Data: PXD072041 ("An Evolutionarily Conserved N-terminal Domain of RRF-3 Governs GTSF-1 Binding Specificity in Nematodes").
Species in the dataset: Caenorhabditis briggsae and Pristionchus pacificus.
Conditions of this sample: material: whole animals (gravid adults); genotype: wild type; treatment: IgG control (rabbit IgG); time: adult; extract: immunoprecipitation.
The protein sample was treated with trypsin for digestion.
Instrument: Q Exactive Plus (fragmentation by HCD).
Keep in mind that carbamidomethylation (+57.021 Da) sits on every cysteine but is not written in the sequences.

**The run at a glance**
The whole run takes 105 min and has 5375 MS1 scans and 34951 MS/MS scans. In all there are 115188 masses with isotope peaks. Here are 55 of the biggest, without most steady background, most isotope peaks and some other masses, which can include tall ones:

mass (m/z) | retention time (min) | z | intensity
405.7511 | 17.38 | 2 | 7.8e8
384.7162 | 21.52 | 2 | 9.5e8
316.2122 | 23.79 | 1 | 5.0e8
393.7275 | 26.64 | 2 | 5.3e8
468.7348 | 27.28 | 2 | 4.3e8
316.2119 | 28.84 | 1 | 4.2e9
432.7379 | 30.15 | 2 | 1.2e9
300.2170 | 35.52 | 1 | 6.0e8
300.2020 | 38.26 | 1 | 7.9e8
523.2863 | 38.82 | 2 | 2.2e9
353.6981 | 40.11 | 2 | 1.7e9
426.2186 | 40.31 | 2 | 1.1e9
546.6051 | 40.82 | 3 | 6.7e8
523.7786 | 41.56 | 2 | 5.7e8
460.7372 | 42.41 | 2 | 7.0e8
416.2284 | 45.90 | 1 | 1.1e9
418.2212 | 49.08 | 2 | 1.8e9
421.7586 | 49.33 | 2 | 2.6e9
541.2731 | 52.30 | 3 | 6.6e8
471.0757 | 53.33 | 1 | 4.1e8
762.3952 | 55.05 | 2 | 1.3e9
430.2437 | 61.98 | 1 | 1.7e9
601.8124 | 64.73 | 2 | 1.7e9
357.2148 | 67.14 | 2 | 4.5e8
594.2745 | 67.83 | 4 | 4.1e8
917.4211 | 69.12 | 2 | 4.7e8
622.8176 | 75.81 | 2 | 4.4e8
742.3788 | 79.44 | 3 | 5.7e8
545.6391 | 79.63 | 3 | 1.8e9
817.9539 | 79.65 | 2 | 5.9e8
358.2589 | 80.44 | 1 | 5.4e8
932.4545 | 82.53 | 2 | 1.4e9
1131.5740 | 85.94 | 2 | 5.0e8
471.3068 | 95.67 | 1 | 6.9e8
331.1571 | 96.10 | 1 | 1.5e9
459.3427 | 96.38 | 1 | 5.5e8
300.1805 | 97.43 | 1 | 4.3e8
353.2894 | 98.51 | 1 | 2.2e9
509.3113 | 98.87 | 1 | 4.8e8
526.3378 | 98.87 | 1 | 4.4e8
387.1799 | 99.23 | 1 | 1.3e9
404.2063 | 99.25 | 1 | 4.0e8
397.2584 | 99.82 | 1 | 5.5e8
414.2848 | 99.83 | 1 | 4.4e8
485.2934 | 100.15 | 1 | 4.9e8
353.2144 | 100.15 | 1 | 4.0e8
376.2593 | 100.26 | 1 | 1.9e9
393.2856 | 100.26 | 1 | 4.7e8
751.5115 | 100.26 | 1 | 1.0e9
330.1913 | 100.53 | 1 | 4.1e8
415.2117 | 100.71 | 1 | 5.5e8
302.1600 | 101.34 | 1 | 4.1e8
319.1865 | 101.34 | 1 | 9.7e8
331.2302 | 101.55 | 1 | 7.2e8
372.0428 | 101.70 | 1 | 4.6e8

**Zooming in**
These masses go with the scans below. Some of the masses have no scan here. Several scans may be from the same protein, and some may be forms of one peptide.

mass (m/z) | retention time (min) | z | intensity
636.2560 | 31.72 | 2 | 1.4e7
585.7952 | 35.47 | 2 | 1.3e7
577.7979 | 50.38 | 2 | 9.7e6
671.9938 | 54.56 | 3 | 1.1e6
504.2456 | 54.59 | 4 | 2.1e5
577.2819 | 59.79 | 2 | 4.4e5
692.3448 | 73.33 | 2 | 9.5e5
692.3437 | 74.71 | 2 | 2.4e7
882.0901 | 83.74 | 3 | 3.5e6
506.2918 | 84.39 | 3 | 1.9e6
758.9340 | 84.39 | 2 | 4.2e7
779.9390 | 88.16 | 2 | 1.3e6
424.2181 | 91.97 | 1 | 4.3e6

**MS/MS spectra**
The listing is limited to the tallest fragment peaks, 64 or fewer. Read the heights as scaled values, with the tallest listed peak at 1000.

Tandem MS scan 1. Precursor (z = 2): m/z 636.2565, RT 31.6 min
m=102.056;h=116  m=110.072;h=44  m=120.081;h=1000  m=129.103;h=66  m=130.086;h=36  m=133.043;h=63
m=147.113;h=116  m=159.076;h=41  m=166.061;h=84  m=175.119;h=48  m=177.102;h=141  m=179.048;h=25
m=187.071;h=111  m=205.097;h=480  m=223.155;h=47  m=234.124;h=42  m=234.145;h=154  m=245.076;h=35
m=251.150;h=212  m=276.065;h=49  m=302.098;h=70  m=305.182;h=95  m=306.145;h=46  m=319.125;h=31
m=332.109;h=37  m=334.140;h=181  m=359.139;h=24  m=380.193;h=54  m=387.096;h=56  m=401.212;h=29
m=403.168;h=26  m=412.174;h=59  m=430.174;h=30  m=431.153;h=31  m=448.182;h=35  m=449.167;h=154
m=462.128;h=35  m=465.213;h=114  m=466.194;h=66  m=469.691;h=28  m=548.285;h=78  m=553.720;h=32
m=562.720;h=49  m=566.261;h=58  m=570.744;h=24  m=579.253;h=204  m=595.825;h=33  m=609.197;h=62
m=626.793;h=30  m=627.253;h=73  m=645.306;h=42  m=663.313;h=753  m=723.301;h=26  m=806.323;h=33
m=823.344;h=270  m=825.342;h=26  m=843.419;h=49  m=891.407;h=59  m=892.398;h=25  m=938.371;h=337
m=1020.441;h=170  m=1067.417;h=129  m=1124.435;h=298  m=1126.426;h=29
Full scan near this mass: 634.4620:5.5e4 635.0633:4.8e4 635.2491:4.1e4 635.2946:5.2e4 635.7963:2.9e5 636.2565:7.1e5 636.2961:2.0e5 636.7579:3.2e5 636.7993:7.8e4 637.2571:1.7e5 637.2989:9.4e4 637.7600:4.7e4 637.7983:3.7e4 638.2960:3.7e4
Sequence: FGEDCPTCASK
Match probability: 99%
Source protein: Uncharacterized protein (WBGene00277695, A0A2A6BJQ7, Pristionchus pacificus)
Ion assignments: [(102.056, "immonium E"), (120.081, "immonium F"), (129.103, "y1-H2O"), (130.086, "y1-NH3"), (133.043, "immonium C(cam)"), (147.113, "y1"), (159.076, "int. AS"), (177.102, "a2"), (187.071, "int. GE"), (205.097, "b2"), (234.145, "y2"), (245.076, "int. ED"), (276.065, "int. DC"), (302.098, "int. GED"), (305.182, "y3"), (306.145, "a3"), (334.140, "b3"), (359.139, "int. CPT"), (403.168, "y7-H2O++"), (412.174, "y7++"), (430.174, "int. PTCA"), (431.153, "b4-H2O"), (448.182, "y4-NH3"), (449.167, "b4"), (462.128, "int. GEDC"), (465.213, "y4"), (469.691, "y8++"), (553.720, "y10-H2O++"), (562.720, "y10++"), (566.261, "y5"), (609.197, "b5"), (627.253, "precursor-H2O++"), (645.306, "y6-H2O"), (663.313, "y6"), (806.323, "y7-NH3"), (823.344, "y7"), (938.371, "y8"), (1067.417, "y9"), (1124.435, "y10")]

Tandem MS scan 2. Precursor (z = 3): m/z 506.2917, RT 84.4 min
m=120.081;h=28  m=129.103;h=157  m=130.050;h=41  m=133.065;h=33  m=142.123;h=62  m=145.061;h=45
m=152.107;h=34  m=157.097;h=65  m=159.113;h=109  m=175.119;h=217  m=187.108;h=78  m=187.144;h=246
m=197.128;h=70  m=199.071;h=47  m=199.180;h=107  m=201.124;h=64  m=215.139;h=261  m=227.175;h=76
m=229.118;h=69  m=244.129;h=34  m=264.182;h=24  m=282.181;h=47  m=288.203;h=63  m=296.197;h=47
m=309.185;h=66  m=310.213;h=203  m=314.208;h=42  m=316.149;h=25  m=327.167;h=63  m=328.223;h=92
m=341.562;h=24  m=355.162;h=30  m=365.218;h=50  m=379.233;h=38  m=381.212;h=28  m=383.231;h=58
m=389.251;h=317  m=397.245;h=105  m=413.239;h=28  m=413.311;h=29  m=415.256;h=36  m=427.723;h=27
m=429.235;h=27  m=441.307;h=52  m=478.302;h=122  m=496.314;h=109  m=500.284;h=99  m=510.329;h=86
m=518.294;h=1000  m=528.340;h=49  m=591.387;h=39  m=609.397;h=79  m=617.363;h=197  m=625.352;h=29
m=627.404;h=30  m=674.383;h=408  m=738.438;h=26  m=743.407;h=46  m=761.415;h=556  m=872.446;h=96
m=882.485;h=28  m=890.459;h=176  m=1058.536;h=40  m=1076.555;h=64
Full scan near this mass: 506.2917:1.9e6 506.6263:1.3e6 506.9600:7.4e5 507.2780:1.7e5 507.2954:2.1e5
Sequence: LTLLSVESGVETIR
Match probability: 99%
Source protein: Uncharacterized protein (WBGene00277695, A0A2A6BJQ7, Pristionchus pacificus)
Ion assignments: [(129.103, "int. GV-CO"), (145.061, "int. SG"), (157.097, "int. GV"), (159.113, "int. SV-CO"), (175.119, "y1"), (187.108, "int. SV"), (187.144, "a2"), (197.128, "b2-H2O"), (199.180, "int. LL-CO"), (201.124, "int. LS"), (215.139, "b2"), (227.175, "int. LL"), (229.118, "int. VE"), (244.129, "int. SGV"), (288.203, "y2"), (296.197, "int. LLS-H2O"), (309.185, "y5++"), (310.213, "b3-H2O"), (314.208, "int. LLS"), (316.149, "int. SVE"), (328.223, "b3"), (381.212, "y7++"), (389.251, "y3"), (413.311, "a4"), (415.256, "int. TLLS"), (429.235, "int. LSVE"), (441.307, "b4"), (500.284, "precursor-H2O+++"), (510.329, "b5-H2O"), (518.294, "y4"), (528.340, "b5"), (609.397, "b6-H2O"), (617.363, "y5"), (627.404, "b6"), (674.383, "y6"), (738.438, "b7-H2O"), (743.407, "y7-H2O"), (761.415, "y7"), (872.446, "y8-H2O"), (890.459, "y8"), (1076.555, "y10")]

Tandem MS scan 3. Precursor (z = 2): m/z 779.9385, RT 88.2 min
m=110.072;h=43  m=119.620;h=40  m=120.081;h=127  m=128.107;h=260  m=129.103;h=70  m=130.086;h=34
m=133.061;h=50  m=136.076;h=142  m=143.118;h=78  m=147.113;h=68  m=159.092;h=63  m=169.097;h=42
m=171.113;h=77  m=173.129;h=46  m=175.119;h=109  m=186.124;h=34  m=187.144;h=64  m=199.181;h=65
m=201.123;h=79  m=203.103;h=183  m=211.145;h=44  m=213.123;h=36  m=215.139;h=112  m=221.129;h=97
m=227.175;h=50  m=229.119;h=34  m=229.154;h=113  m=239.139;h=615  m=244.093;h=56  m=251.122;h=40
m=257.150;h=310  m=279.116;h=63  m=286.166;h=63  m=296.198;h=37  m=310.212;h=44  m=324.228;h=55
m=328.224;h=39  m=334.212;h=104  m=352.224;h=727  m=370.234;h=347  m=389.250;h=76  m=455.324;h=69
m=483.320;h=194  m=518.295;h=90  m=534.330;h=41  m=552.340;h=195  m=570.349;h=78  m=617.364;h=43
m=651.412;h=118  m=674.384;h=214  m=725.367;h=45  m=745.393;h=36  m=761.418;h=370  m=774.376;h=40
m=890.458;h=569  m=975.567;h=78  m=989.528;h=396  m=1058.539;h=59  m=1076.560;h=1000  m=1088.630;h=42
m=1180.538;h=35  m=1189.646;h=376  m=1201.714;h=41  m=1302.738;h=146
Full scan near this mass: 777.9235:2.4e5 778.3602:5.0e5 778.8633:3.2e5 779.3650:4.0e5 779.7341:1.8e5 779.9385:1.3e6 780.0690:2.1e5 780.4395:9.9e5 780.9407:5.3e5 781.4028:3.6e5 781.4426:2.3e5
Against scan 2, this peptide measures about 42.01 Da heavier. The peaks in common include scan 2's y1, y3, y4, y5, y6, y7, y8 and y10. Shifted by that mass: scan 2's b2 to 257.150, b3 to 370.234, b4 to 483.320, b5 to 570.349.
Sequence: [Acetyl]-LTLLSVESGVETIR
Match probability: 85%
Source protein: Uncharacterized protein (WBGene00277695, A0A2A6BJQ7, Pristionchus pacificus)
Ion assignments: [(128.107, "a1"), (173.129, "int. LS-CO"), (175.119, "y1"), (187.144, "int. TL-CO"), (199.181, "int. LL-CO"), (201.123, "int. LS"), (215.139, "int. TL"), (227.175, "int. LL"), (229.119, "int. VE"), (229.154, "a2"), (239.139, "b2-H2O"), (257.150, "b2"), (310.212, "int. TLL-H2O"), (328.224, "int. TLL"), (352.224, "b3-H2O"), (370.234, "b3"), (389.250, "y3"), (455.324, "a4"), (483.320, "b4"), (518.295, "y4"), (552.340, "b5-H2O"), (570.349, "b5"), (617.364, "y5"), (651.412, "b6-H2O"), (674.384, "y6"), (761.418, "y7"), (890.458, "y8"), (989.528, "y9"), (1058.539, "y10-H2O"), (1076.560, "y10"), (1189.646, "y11"), (1302.738, "y12")]

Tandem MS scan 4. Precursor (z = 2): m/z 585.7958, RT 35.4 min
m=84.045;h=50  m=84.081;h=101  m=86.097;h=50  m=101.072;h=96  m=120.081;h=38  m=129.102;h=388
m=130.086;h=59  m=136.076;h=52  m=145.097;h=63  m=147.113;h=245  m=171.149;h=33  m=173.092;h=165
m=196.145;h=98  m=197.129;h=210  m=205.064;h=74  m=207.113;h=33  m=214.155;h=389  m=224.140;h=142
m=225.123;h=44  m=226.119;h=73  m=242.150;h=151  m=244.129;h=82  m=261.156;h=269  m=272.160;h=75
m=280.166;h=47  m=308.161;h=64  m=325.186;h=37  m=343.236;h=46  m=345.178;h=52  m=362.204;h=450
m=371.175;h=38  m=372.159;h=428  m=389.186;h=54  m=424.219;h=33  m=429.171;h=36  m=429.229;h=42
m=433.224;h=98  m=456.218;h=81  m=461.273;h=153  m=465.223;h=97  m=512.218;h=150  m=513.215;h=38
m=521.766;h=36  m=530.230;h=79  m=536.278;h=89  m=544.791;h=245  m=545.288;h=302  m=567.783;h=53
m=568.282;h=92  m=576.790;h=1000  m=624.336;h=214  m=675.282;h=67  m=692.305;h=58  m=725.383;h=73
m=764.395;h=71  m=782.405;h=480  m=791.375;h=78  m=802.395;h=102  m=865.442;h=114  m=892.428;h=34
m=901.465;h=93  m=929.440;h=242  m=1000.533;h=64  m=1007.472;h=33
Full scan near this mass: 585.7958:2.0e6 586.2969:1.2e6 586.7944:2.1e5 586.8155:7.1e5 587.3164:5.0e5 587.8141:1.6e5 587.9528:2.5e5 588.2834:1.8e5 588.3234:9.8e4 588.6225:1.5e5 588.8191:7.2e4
Sequence: QLM[Oxidation]GTYVTNK
Match probability: 99%
Source protein: Uncharacterized protein (WBGene00277695, A0A2A6BJQ7, Pristionchus pacificus)
Ion assignments: [(84.045, "immonium Q-NH3"), (84.081, "immonium K-NH3"), (86.097, "immonium L/I"), (101.072, "a1"), (129.102, "y1-H2O"), (130.086, "y1-NH3"), (136.076, "immonium Y"), (147.113, "y1"), (205.064, "int. M[Oxidation]G"), (214.155, "a2"), (224.140, "b2-H2O"), (225.123, "b2-NH3"), (242.150, "b2"), (244.129, "y2-NH3"), (261.156, "y2"), (325.186, "b3-CH4SO"), (345.178, "y3-NH3"), (362.204, "y3"), (371.175, "b3-H2O"), (372.159, "b3-NH3"), (389.186, "b3"), (433.224, "y8-CH4SO++"), (456.218, "y8-H2O++"), (461.273, "y4"), (465.223, "y8++"), (521.766, "y9++"), (530.230, "b5-NH3"), (576.790, "precursor-H2O++"), (624.336, "y5"), (692.305, "b6-H2O"), (725.383, "y6"), (764.395, "y7-H2O"), (782.405, "y7"), (791.375, "b7-H2O"), (865.442, "y8-CH4SO"), (892.428, "b8-H2O"), (929.440, "y8")]

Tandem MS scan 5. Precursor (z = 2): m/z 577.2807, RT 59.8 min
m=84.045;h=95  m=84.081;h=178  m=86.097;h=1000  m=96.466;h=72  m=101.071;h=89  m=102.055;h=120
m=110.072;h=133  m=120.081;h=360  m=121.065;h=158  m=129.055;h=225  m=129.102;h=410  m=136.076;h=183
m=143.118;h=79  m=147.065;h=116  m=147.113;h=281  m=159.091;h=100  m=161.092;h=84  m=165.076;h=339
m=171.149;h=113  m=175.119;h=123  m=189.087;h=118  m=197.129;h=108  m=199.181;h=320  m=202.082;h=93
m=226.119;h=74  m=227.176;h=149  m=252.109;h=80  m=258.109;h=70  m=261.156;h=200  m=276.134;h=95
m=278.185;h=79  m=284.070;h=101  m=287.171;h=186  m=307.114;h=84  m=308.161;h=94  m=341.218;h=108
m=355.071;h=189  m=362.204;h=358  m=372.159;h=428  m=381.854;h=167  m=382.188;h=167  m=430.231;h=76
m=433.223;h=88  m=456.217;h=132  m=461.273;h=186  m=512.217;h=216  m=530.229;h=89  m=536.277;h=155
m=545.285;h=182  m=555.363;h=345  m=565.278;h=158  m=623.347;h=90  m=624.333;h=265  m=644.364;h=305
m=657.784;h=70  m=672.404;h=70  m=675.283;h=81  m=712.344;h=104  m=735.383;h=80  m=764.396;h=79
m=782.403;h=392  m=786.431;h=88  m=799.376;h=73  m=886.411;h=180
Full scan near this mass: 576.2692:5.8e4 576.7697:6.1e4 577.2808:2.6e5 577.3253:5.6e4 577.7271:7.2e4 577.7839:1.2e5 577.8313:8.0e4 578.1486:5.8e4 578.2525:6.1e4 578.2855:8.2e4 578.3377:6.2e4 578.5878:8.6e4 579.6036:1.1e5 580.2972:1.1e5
Compared with scan 4, this peptide measures about 17.03 Da lighter. The peaks in common include that scan's y1, y2, y3, y4, y5 and y7. Shifted by that mass: that scan's b3 to 372.159.
Sequence: [Gln->pyro-Glu]-QLM[Oxidation]GTYVTNK
Match probability: 99%
Source protein: Uncharacterized protein (WBGene00277695, A0A2A6BJQ7, Pristionchus pacificus)
Ion assignments: [(84.045, "a1"), (84.081, "immonium K-NH3"), (86.097, "immonium L/I"), (101.071, "immonium Q"), (129.102, "y1-H2O"), (136.076, "immonium Y"), (147.113, "y1"), (197.129, "a2"), (261.156, "y2"), (308.161, "b3-CH4SO"), (362.204, "y3"), (372.159, "b3"), (456.217, "y8-H2O++"), (461.273, "y4"), (512.217, "b5-H2O"), (530.229, "b5"), (545.285, "precursor-CH4SO++"), (624.333, "y5"), (675.283, "b6-H2O"), (764.396, "y7-H2O"), (782.403, "y7")]

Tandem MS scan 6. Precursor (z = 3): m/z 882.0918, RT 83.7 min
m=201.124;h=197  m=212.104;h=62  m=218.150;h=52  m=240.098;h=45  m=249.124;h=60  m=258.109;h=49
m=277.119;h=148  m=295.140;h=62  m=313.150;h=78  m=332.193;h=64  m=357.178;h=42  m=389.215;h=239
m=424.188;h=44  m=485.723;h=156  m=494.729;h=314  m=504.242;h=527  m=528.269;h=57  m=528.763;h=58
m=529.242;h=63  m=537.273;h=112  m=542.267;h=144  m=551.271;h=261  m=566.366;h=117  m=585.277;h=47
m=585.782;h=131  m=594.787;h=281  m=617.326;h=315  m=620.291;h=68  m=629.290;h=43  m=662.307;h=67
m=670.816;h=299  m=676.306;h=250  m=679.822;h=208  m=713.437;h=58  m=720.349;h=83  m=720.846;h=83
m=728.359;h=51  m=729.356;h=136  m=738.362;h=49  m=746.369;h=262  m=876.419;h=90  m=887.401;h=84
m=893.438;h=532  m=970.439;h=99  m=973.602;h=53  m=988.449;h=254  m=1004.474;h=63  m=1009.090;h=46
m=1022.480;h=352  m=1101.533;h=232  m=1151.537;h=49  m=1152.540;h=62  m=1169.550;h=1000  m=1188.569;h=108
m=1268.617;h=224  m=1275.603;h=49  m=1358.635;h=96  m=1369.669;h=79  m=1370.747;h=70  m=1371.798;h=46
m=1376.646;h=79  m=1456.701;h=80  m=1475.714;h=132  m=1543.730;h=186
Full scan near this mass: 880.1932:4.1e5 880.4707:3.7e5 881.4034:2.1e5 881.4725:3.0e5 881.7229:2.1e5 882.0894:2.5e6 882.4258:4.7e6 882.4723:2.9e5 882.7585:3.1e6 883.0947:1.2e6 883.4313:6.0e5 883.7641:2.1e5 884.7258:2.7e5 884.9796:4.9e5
Sequence: FNREEPNTISSTVFEFELN[Deamidated]GNAK
Match probability: 99%
Source protein: Uncharacterized protein (WBGene00277695, A0A2A6BJQ7, Pristionchus pacificus)
Ion assignments: [(201.124, "y2-NH3"), (212.104, "int. PN"), (218.150, "y2"), (249.124, "int. FE-CO"), (277.119, "int. FE"), (295.140, "int. PNT-H2O"), (313.150, "int. PNT"), (332.193, "y3"), (389.215, "y4"), (424.188, "int. FEF"), (485.723, "b8-H2O++"), (494.729, "b8++"), (504.242, "y5"), (542.267, "b9-H2O++"), (551.271, "b9++"), (585.277, "y10++"), (585.782, "b10-H2O++"), (594.787, "b10++"), (617.326, "y6"), (676.306, "b5"), (679.822, "b12-H2O++"), (728.359, "y7-H2O"), (729.356, "b13-H2O++"), (738.362, "b13++"), (746.369, "y7"), (876.419, "b15++"), (887.401, "b7"), (893.438, "y8"), (970.439, "b8-H2O"), (988.449, "b8"), (1004.474, "y9-H2O"), (1022.480, "y9"), (1101.533, "b9"), (1151.537, "y10-H2O"), (1152.540, "y10-H2O isotope"), (1169.550, "y10"), (1188.569, "b10"), (1268.617, "y11"), (1275.603, "b11"), (1358.635, "b12-H2O"), (1369.669, "y12"), (1376.646, "b12"), (1456.701, "y13"), (1475.714, "b13"), (1543.730, "y14")]

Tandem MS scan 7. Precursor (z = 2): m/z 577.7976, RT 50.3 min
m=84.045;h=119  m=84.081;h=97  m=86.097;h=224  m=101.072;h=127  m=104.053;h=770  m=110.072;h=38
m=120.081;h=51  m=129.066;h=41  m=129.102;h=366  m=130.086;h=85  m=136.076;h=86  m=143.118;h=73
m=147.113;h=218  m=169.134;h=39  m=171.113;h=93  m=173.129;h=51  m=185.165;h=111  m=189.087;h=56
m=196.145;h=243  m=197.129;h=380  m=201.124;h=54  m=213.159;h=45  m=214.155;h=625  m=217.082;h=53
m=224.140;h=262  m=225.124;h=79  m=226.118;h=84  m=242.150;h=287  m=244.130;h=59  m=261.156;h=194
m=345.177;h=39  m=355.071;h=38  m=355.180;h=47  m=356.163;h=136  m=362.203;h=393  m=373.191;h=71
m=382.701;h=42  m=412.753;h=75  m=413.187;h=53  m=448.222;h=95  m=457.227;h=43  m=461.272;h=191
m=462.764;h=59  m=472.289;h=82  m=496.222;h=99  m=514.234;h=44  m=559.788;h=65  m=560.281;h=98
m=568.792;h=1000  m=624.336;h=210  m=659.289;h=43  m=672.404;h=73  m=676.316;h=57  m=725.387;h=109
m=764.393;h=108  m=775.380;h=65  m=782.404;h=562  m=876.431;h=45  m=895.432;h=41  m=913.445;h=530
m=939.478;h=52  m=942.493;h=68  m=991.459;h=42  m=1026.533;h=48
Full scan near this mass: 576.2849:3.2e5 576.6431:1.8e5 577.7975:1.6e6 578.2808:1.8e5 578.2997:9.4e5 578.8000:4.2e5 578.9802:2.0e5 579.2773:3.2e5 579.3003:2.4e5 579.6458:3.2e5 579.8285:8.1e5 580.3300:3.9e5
Compared with scan 4, this peptide measures about 16.00 Da lighter. Shared peaks include that scan's b2, y1, y2, y3, y4, y5, y6 and y7. Moved by the same mass, divided by the ion's charge: scan 4's b3 to 373.191, y8 to 913.445, y8++ to 457.227.
Sequence: QLMGTYVTNK
Match probability: 99%
Source protein: Uncharacterized protein (WBGene00277695, A0A2A6BJQ7, Pristionchus pacificus)
Ion assignments: [(84.045, "immonium Q-NH3"), (84.081, "immonium K-NH3"), (86.097, "immonium L/I"), (101.072, "a1"), (104.053, "immonium M"), (129.102, "y1-H2O"), (130.086, "y1-NH3"), (136.076, "immonium Y"), (147.113, "y1"), (173.129, "int. VT-CO"), (201.124, "int. VT"), (214.155, "a2"), (224.140, "b2-H2O"), (225.124, "b2-NH3"), (242.150, "b2"), (244.130, "y2-NH3"), (261.156, "y2"), (345.177, "y3-NH3"), (355.180, "b3-H2O"), (356.163, "b3-NH3"), (362.203, "y3"), (373.191, "b3"), (382.701, "y7-H2O++"), (413.187, "b4-NH3"), (448.222, "y8-H2O++"), (457.227, "y8++"), (461.272, "y4"), (514.234, "b5-NH3"), (568.792, "precursor-H2O++"), (624.336, "y5"), (676.316, "b6-H2O"), (725.387, "y6"), (764.393, "y7-H2O"), (775.380, "b7-H2O"), (782.404, "y7"), (876.431, "b8-H2O"), (895.432, "y8-H2O"), (913.445, "y8"), (991.459, "b9-NH3"), (1026.533, "y9")]

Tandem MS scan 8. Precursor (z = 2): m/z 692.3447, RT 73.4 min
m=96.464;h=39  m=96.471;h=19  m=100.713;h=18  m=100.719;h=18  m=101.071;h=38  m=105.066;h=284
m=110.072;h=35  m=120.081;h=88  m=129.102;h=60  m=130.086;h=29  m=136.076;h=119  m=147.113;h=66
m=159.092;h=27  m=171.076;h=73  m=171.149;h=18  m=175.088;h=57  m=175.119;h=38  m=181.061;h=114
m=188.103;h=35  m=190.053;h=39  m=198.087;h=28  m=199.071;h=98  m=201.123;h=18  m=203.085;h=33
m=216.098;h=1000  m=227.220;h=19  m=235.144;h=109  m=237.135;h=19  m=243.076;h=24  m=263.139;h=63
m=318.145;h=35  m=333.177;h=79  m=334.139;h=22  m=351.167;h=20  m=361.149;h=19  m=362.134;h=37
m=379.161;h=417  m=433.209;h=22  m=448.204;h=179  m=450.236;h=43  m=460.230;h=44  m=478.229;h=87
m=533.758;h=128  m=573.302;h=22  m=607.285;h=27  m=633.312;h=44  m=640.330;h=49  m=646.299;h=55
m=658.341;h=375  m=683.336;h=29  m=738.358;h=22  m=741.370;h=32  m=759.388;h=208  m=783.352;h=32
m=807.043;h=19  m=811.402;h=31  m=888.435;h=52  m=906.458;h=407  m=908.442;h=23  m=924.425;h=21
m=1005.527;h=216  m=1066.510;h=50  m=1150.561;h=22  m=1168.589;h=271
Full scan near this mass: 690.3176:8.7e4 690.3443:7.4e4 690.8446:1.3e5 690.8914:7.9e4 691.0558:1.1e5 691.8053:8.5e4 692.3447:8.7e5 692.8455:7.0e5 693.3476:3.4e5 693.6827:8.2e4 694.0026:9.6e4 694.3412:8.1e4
Sequence: SQYVFTPLDGEK
Match probability: 99%
Source protein: Uncharacterized protein (WBGene00277695, A0A2A6BJQ7, Pristionchus pacificus)
Ion assignments: [(101.071, "immonium Q"), (120.081, "immonium F"), (129.102, "y1-H2O"), (130.086, "y1-NH3"), (136.076, "immonium Y"), (147.113, "y1"), (188.103, "a2"), (198.087, "b2-H2O"), (199.071, "b2-NH3"), (216.098, "b2"), (235.144, "int. YV-CO"), (263.139, "int. YV"), (333.177, "y3"), (351.167, "a3"), (361.149, "b3-H2O"), (362.134, "b3-NH3"), (379.161, "b3"), (448.204, "y4"), (450.236, "a4"), (478.229, "b4"), (607.285, "b5-H2O"), (640.330, "y6-H2O"), (658.341, "y6"), (683.336, "precursor-H2O++"), (759.388, "y7"), (906.458, "y8"), (1005.527, "y9"), (1168.589, "y10")]

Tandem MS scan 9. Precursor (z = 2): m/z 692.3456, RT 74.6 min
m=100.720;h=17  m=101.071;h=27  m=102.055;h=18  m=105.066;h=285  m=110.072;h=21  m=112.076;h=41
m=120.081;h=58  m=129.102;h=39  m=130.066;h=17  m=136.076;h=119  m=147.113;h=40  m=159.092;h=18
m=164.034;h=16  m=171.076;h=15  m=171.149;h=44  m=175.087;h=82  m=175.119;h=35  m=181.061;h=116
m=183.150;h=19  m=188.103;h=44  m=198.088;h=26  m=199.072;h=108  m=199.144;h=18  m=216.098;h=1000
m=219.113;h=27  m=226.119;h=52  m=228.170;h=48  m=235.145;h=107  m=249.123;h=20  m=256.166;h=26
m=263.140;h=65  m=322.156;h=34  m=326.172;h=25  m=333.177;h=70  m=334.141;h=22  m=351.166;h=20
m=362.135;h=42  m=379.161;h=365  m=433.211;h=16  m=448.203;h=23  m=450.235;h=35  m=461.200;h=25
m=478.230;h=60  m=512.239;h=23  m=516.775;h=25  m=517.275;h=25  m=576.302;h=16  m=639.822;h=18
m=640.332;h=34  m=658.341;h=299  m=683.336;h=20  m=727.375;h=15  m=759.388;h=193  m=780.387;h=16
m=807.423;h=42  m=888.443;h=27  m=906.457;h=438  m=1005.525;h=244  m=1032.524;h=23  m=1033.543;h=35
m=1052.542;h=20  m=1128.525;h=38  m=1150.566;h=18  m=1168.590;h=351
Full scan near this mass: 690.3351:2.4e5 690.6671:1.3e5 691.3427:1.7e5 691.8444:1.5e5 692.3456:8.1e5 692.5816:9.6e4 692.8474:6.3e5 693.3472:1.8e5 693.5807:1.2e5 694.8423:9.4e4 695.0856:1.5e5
The same precursor as scan 8. The peaks in common include that scan's y1, y3, y4, y6, y7, y8, y9 and y10.
Sequence: SQYVFTPLDGEK
Match probability: 99%
Source protein: Uncharacterized protein (WBGene00277695, A0A2A6BJQ7, Pristionchus pacificus)
Ion assignments: [(101.071, "immonium Q"), (102.055, "immonium E"), (120.081, "immonium F"), (129.102, "y1-H2O"), (136.076, "immonium Y"), (147.113, "y1"), (188.103, "a2"), (198.088, "b2-H2O"), (199.072, "b2-NH3"), (216.098, "b2"), (235.145, "int. YV-CO"), (249.123, "int. FT"), (263.140, "int. YV"), (326.172, "int. PLD"), (333.177, "y3"), (351.166, "a3"), (362.135, "b3-NH3"), (379.161, "b3"), (448.203, "y4"), (450.235, "a4"), (461.200, "b4-NH3"), (478.230, "b4"), (512.239, "int. PLDGE"), (639.822, "y11-H2O++"), (640.332, "y6-H2O"), (658.341, "y6"), (683.336, "precursor-H2O++"), (759.388, "y7"), (888.443, "y8-H2O"), (906.457, "y8"), (1005.525, "y9"), (1168.590, "y10")]

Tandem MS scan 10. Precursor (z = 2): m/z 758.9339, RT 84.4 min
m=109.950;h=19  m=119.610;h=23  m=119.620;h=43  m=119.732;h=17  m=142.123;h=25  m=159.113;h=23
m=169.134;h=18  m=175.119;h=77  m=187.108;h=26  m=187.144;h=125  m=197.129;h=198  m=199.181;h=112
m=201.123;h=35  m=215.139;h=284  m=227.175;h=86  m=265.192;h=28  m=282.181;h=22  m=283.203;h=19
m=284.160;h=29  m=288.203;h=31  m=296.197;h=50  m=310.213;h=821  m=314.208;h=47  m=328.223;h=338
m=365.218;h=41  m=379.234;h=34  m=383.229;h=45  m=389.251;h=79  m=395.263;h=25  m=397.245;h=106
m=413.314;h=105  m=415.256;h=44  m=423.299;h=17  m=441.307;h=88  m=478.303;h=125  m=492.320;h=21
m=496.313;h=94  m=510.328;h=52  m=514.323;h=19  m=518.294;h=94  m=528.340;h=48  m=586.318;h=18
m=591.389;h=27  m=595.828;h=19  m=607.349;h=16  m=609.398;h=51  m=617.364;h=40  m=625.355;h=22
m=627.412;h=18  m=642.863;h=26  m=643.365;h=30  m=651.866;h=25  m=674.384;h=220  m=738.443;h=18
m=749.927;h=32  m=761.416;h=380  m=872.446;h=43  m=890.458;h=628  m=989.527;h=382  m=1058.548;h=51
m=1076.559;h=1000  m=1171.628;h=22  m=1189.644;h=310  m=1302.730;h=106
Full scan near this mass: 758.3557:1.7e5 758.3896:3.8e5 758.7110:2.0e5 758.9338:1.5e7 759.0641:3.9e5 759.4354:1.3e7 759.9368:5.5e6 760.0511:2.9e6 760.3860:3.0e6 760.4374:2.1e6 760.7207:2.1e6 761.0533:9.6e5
Same neutral mass as scan 2, at another charge and at about the same time. Recurring here: that scan's y2, y3, y4, y5, y6, y7, y8 and y10.
Sequence: LTLLSVESGVETIR
Match probability: 99%
Source protein: Uncharacterized protein (WBGene00277695, A0A2A6BJQ7, Pristionchus pacificus)
Ion assignments: [(159.113, "int. SV-CO"), (175.119, "y1"), (187.108, "int. SV"), (187.144, "a2"), (197.129, "b2-H2O"), (199.181, "int. LL-CO"), (201.123, "int. LS"), (215.139, "b2"), (227.175, "int. LL"), (288.203, "y2"), (296.197, "int. LLS-H2O"), (310.213, "b3-H2O"), (314.208, "int. LLS"), (328.223, "b3"), (389.251, "y3"), (413.314, "a4"), (415.256, "int. TLLS"), (423.299, "b4-H2O"), (441.307, "b4"), (510.328, "b5-H2O"), (518.294, "y4"), (528.340, "b5"), (586.318, "y11-H2O++"), (609.398, "b6-H2O"), (617.364, "y5"), (627.412, "b6"), (642.863, "y12-H2O++"), (643.365, "y12-H2O++ isotope"), (651.866, "y12++"), (674.384, "y6"), (738.443, "b7-H2O"), (749.927, "precursor-H2O++"), (761.416, "y7"), (872.446, "y8-H2O"), (890.458, "y8"), (989.527, "y9"), (1058.548, "y10-H2O"), (1076.559, "y10"), (1171.628, "y11-H2O"), (1189.644, "y11"), (1302.730, "y12")]

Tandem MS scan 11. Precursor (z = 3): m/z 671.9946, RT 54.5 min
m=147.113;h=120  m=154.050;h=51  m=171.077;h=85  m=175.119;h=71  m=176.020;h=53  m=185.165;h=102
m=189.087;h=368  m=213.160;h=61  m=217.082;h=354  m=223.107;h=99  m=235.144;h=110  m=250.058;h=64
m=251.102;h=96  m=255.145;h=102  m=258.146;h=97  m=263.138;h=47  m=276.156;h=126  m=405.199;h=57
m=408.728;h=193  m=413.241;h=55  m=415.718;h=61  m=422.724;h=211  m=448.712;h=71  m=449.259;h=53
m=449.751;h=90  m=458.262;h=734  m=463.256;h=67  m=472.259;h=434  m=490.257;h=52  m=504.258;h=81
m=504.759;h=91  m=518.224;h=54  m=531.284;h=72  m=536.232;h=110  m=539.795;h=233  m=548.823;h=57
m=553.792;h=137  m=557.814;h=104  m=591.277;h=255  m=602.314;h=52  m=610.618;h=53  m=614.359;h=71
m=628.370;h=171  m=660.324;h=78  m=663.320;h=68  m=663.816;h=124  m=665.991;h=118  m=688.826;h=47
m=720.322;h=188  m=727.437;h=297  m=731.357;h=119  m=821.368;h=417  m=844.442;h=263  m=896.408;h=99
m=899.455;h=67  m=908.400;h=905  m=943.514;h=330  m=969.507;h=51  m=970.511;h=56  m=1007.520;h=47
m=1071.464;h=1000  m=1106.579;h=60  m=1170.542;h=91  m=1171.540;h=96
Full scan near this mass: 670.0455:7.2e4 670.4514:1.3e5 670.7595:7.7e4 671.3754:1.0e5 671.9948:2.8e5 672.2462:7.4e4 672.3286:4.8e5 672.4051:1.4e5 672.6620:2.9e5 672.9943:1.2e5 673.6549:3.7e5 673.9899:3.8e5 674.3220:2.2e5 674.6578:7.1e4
Sequence: SEKKEELVYSTEWEEK
Match probability: 99%
Source protein: Uncharacterized protein (WBGene00277695, A0A2A6BJQ7, Pristionchus pacificus)
Ion assignments: [(147.113, "y1"), (185.165, "int. LV-CO"), (189.087, "a2"), (213.160, "int. LV"), (217.082, "b2"), (223.107, "int. YS-CO"), (235.144, "int. VY-CO"), (251.102, "int. YS"), (258.146, "y2-H2O"), (263.138, "int. VY"), (276.156, "y2"), (405.199, "y3"), (422.724, "b7++"), (463.256, "b8-H2O++"), (472.259, "b8++"), (536.232, "y8++"), (553.792, "b9++"), (591.277, "y4"), (602.314, "b5"), (665.991, "precursor-H2O+++"), (720.322, "y5"), (731.357, "b6"), (821.368, "y6"), (844.442, "b7"), (899.455, "y14++"), (908.400, "y7"), (943.514, "b8"), (1071.464, "y8"), (1106.579, "b9"), (1170.542, "y9"), (1171.540, "y9 isotope")]

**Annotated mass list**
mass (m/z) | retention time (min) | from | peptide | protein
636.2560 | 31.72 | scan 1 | FGEDCPTCASK | Uncharacterized protein (A0A2A6BJQ7)
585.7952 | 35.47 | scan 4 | QLM[Oxidation]GTYVTNK | Uncharacterized protein (A0A2A6BJQ7)
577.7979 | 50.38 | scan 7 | QLMGTYVTNK | Uncharacterized protein (A0A2A6BJQ7)
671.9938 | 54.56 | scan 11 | SEKKEELVYSTEWEEK | Uncharacterized protein (A0A2A6BJQ7)
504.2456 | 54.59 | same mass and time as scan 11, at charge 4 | SEKKEELVYSTEWEEK | Uncharacterized protein (A0A2A6BJQ7)
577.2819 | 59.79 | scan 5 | [Gln->pyro-Glu]-QLM[Oxidation]GTYVTNK | Uncharacterized protein (A0A2A6BJQ7)
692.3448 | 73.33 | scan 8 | SQYVFTPLDGEK | Uncharacterized protein (A0A2A6BJQ7)
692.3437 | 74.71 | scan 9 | SQYVFTPLDGEK | Uncharacterized protein (A0A2A6BJQ7)
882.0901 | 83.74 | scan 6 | FNREEPNTISSTVFEFELN[Deamidated]GNAK | Uncharacterized protein (A0A2A6BJQ7)
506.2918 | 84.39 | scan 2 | LTLLSVESGVETIR | Uncharacterized protein (A0A2A6BJQ7)
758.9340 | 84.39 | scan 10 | LTLLSVESGVETIR | Uncharacterized protein (A0A2A6BJQ7)
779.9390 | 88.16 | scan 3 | [Acetyl]-LTLLSVESGVETIR | Uncharacterized protein (A0A2A6BJQ7)
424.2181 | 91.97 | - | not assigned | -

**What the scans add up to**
- Scans 1, 2, 3, 4, 5, 6, 7, 8, 9, 10 and 11: 6 peptides of Uncharacterized protein (WBGene00277695, A0A2A6BJQ7, Pristionchus pacificus). These scans cover residues 232-265, 276-311 and 315-330 of its 1660 residues.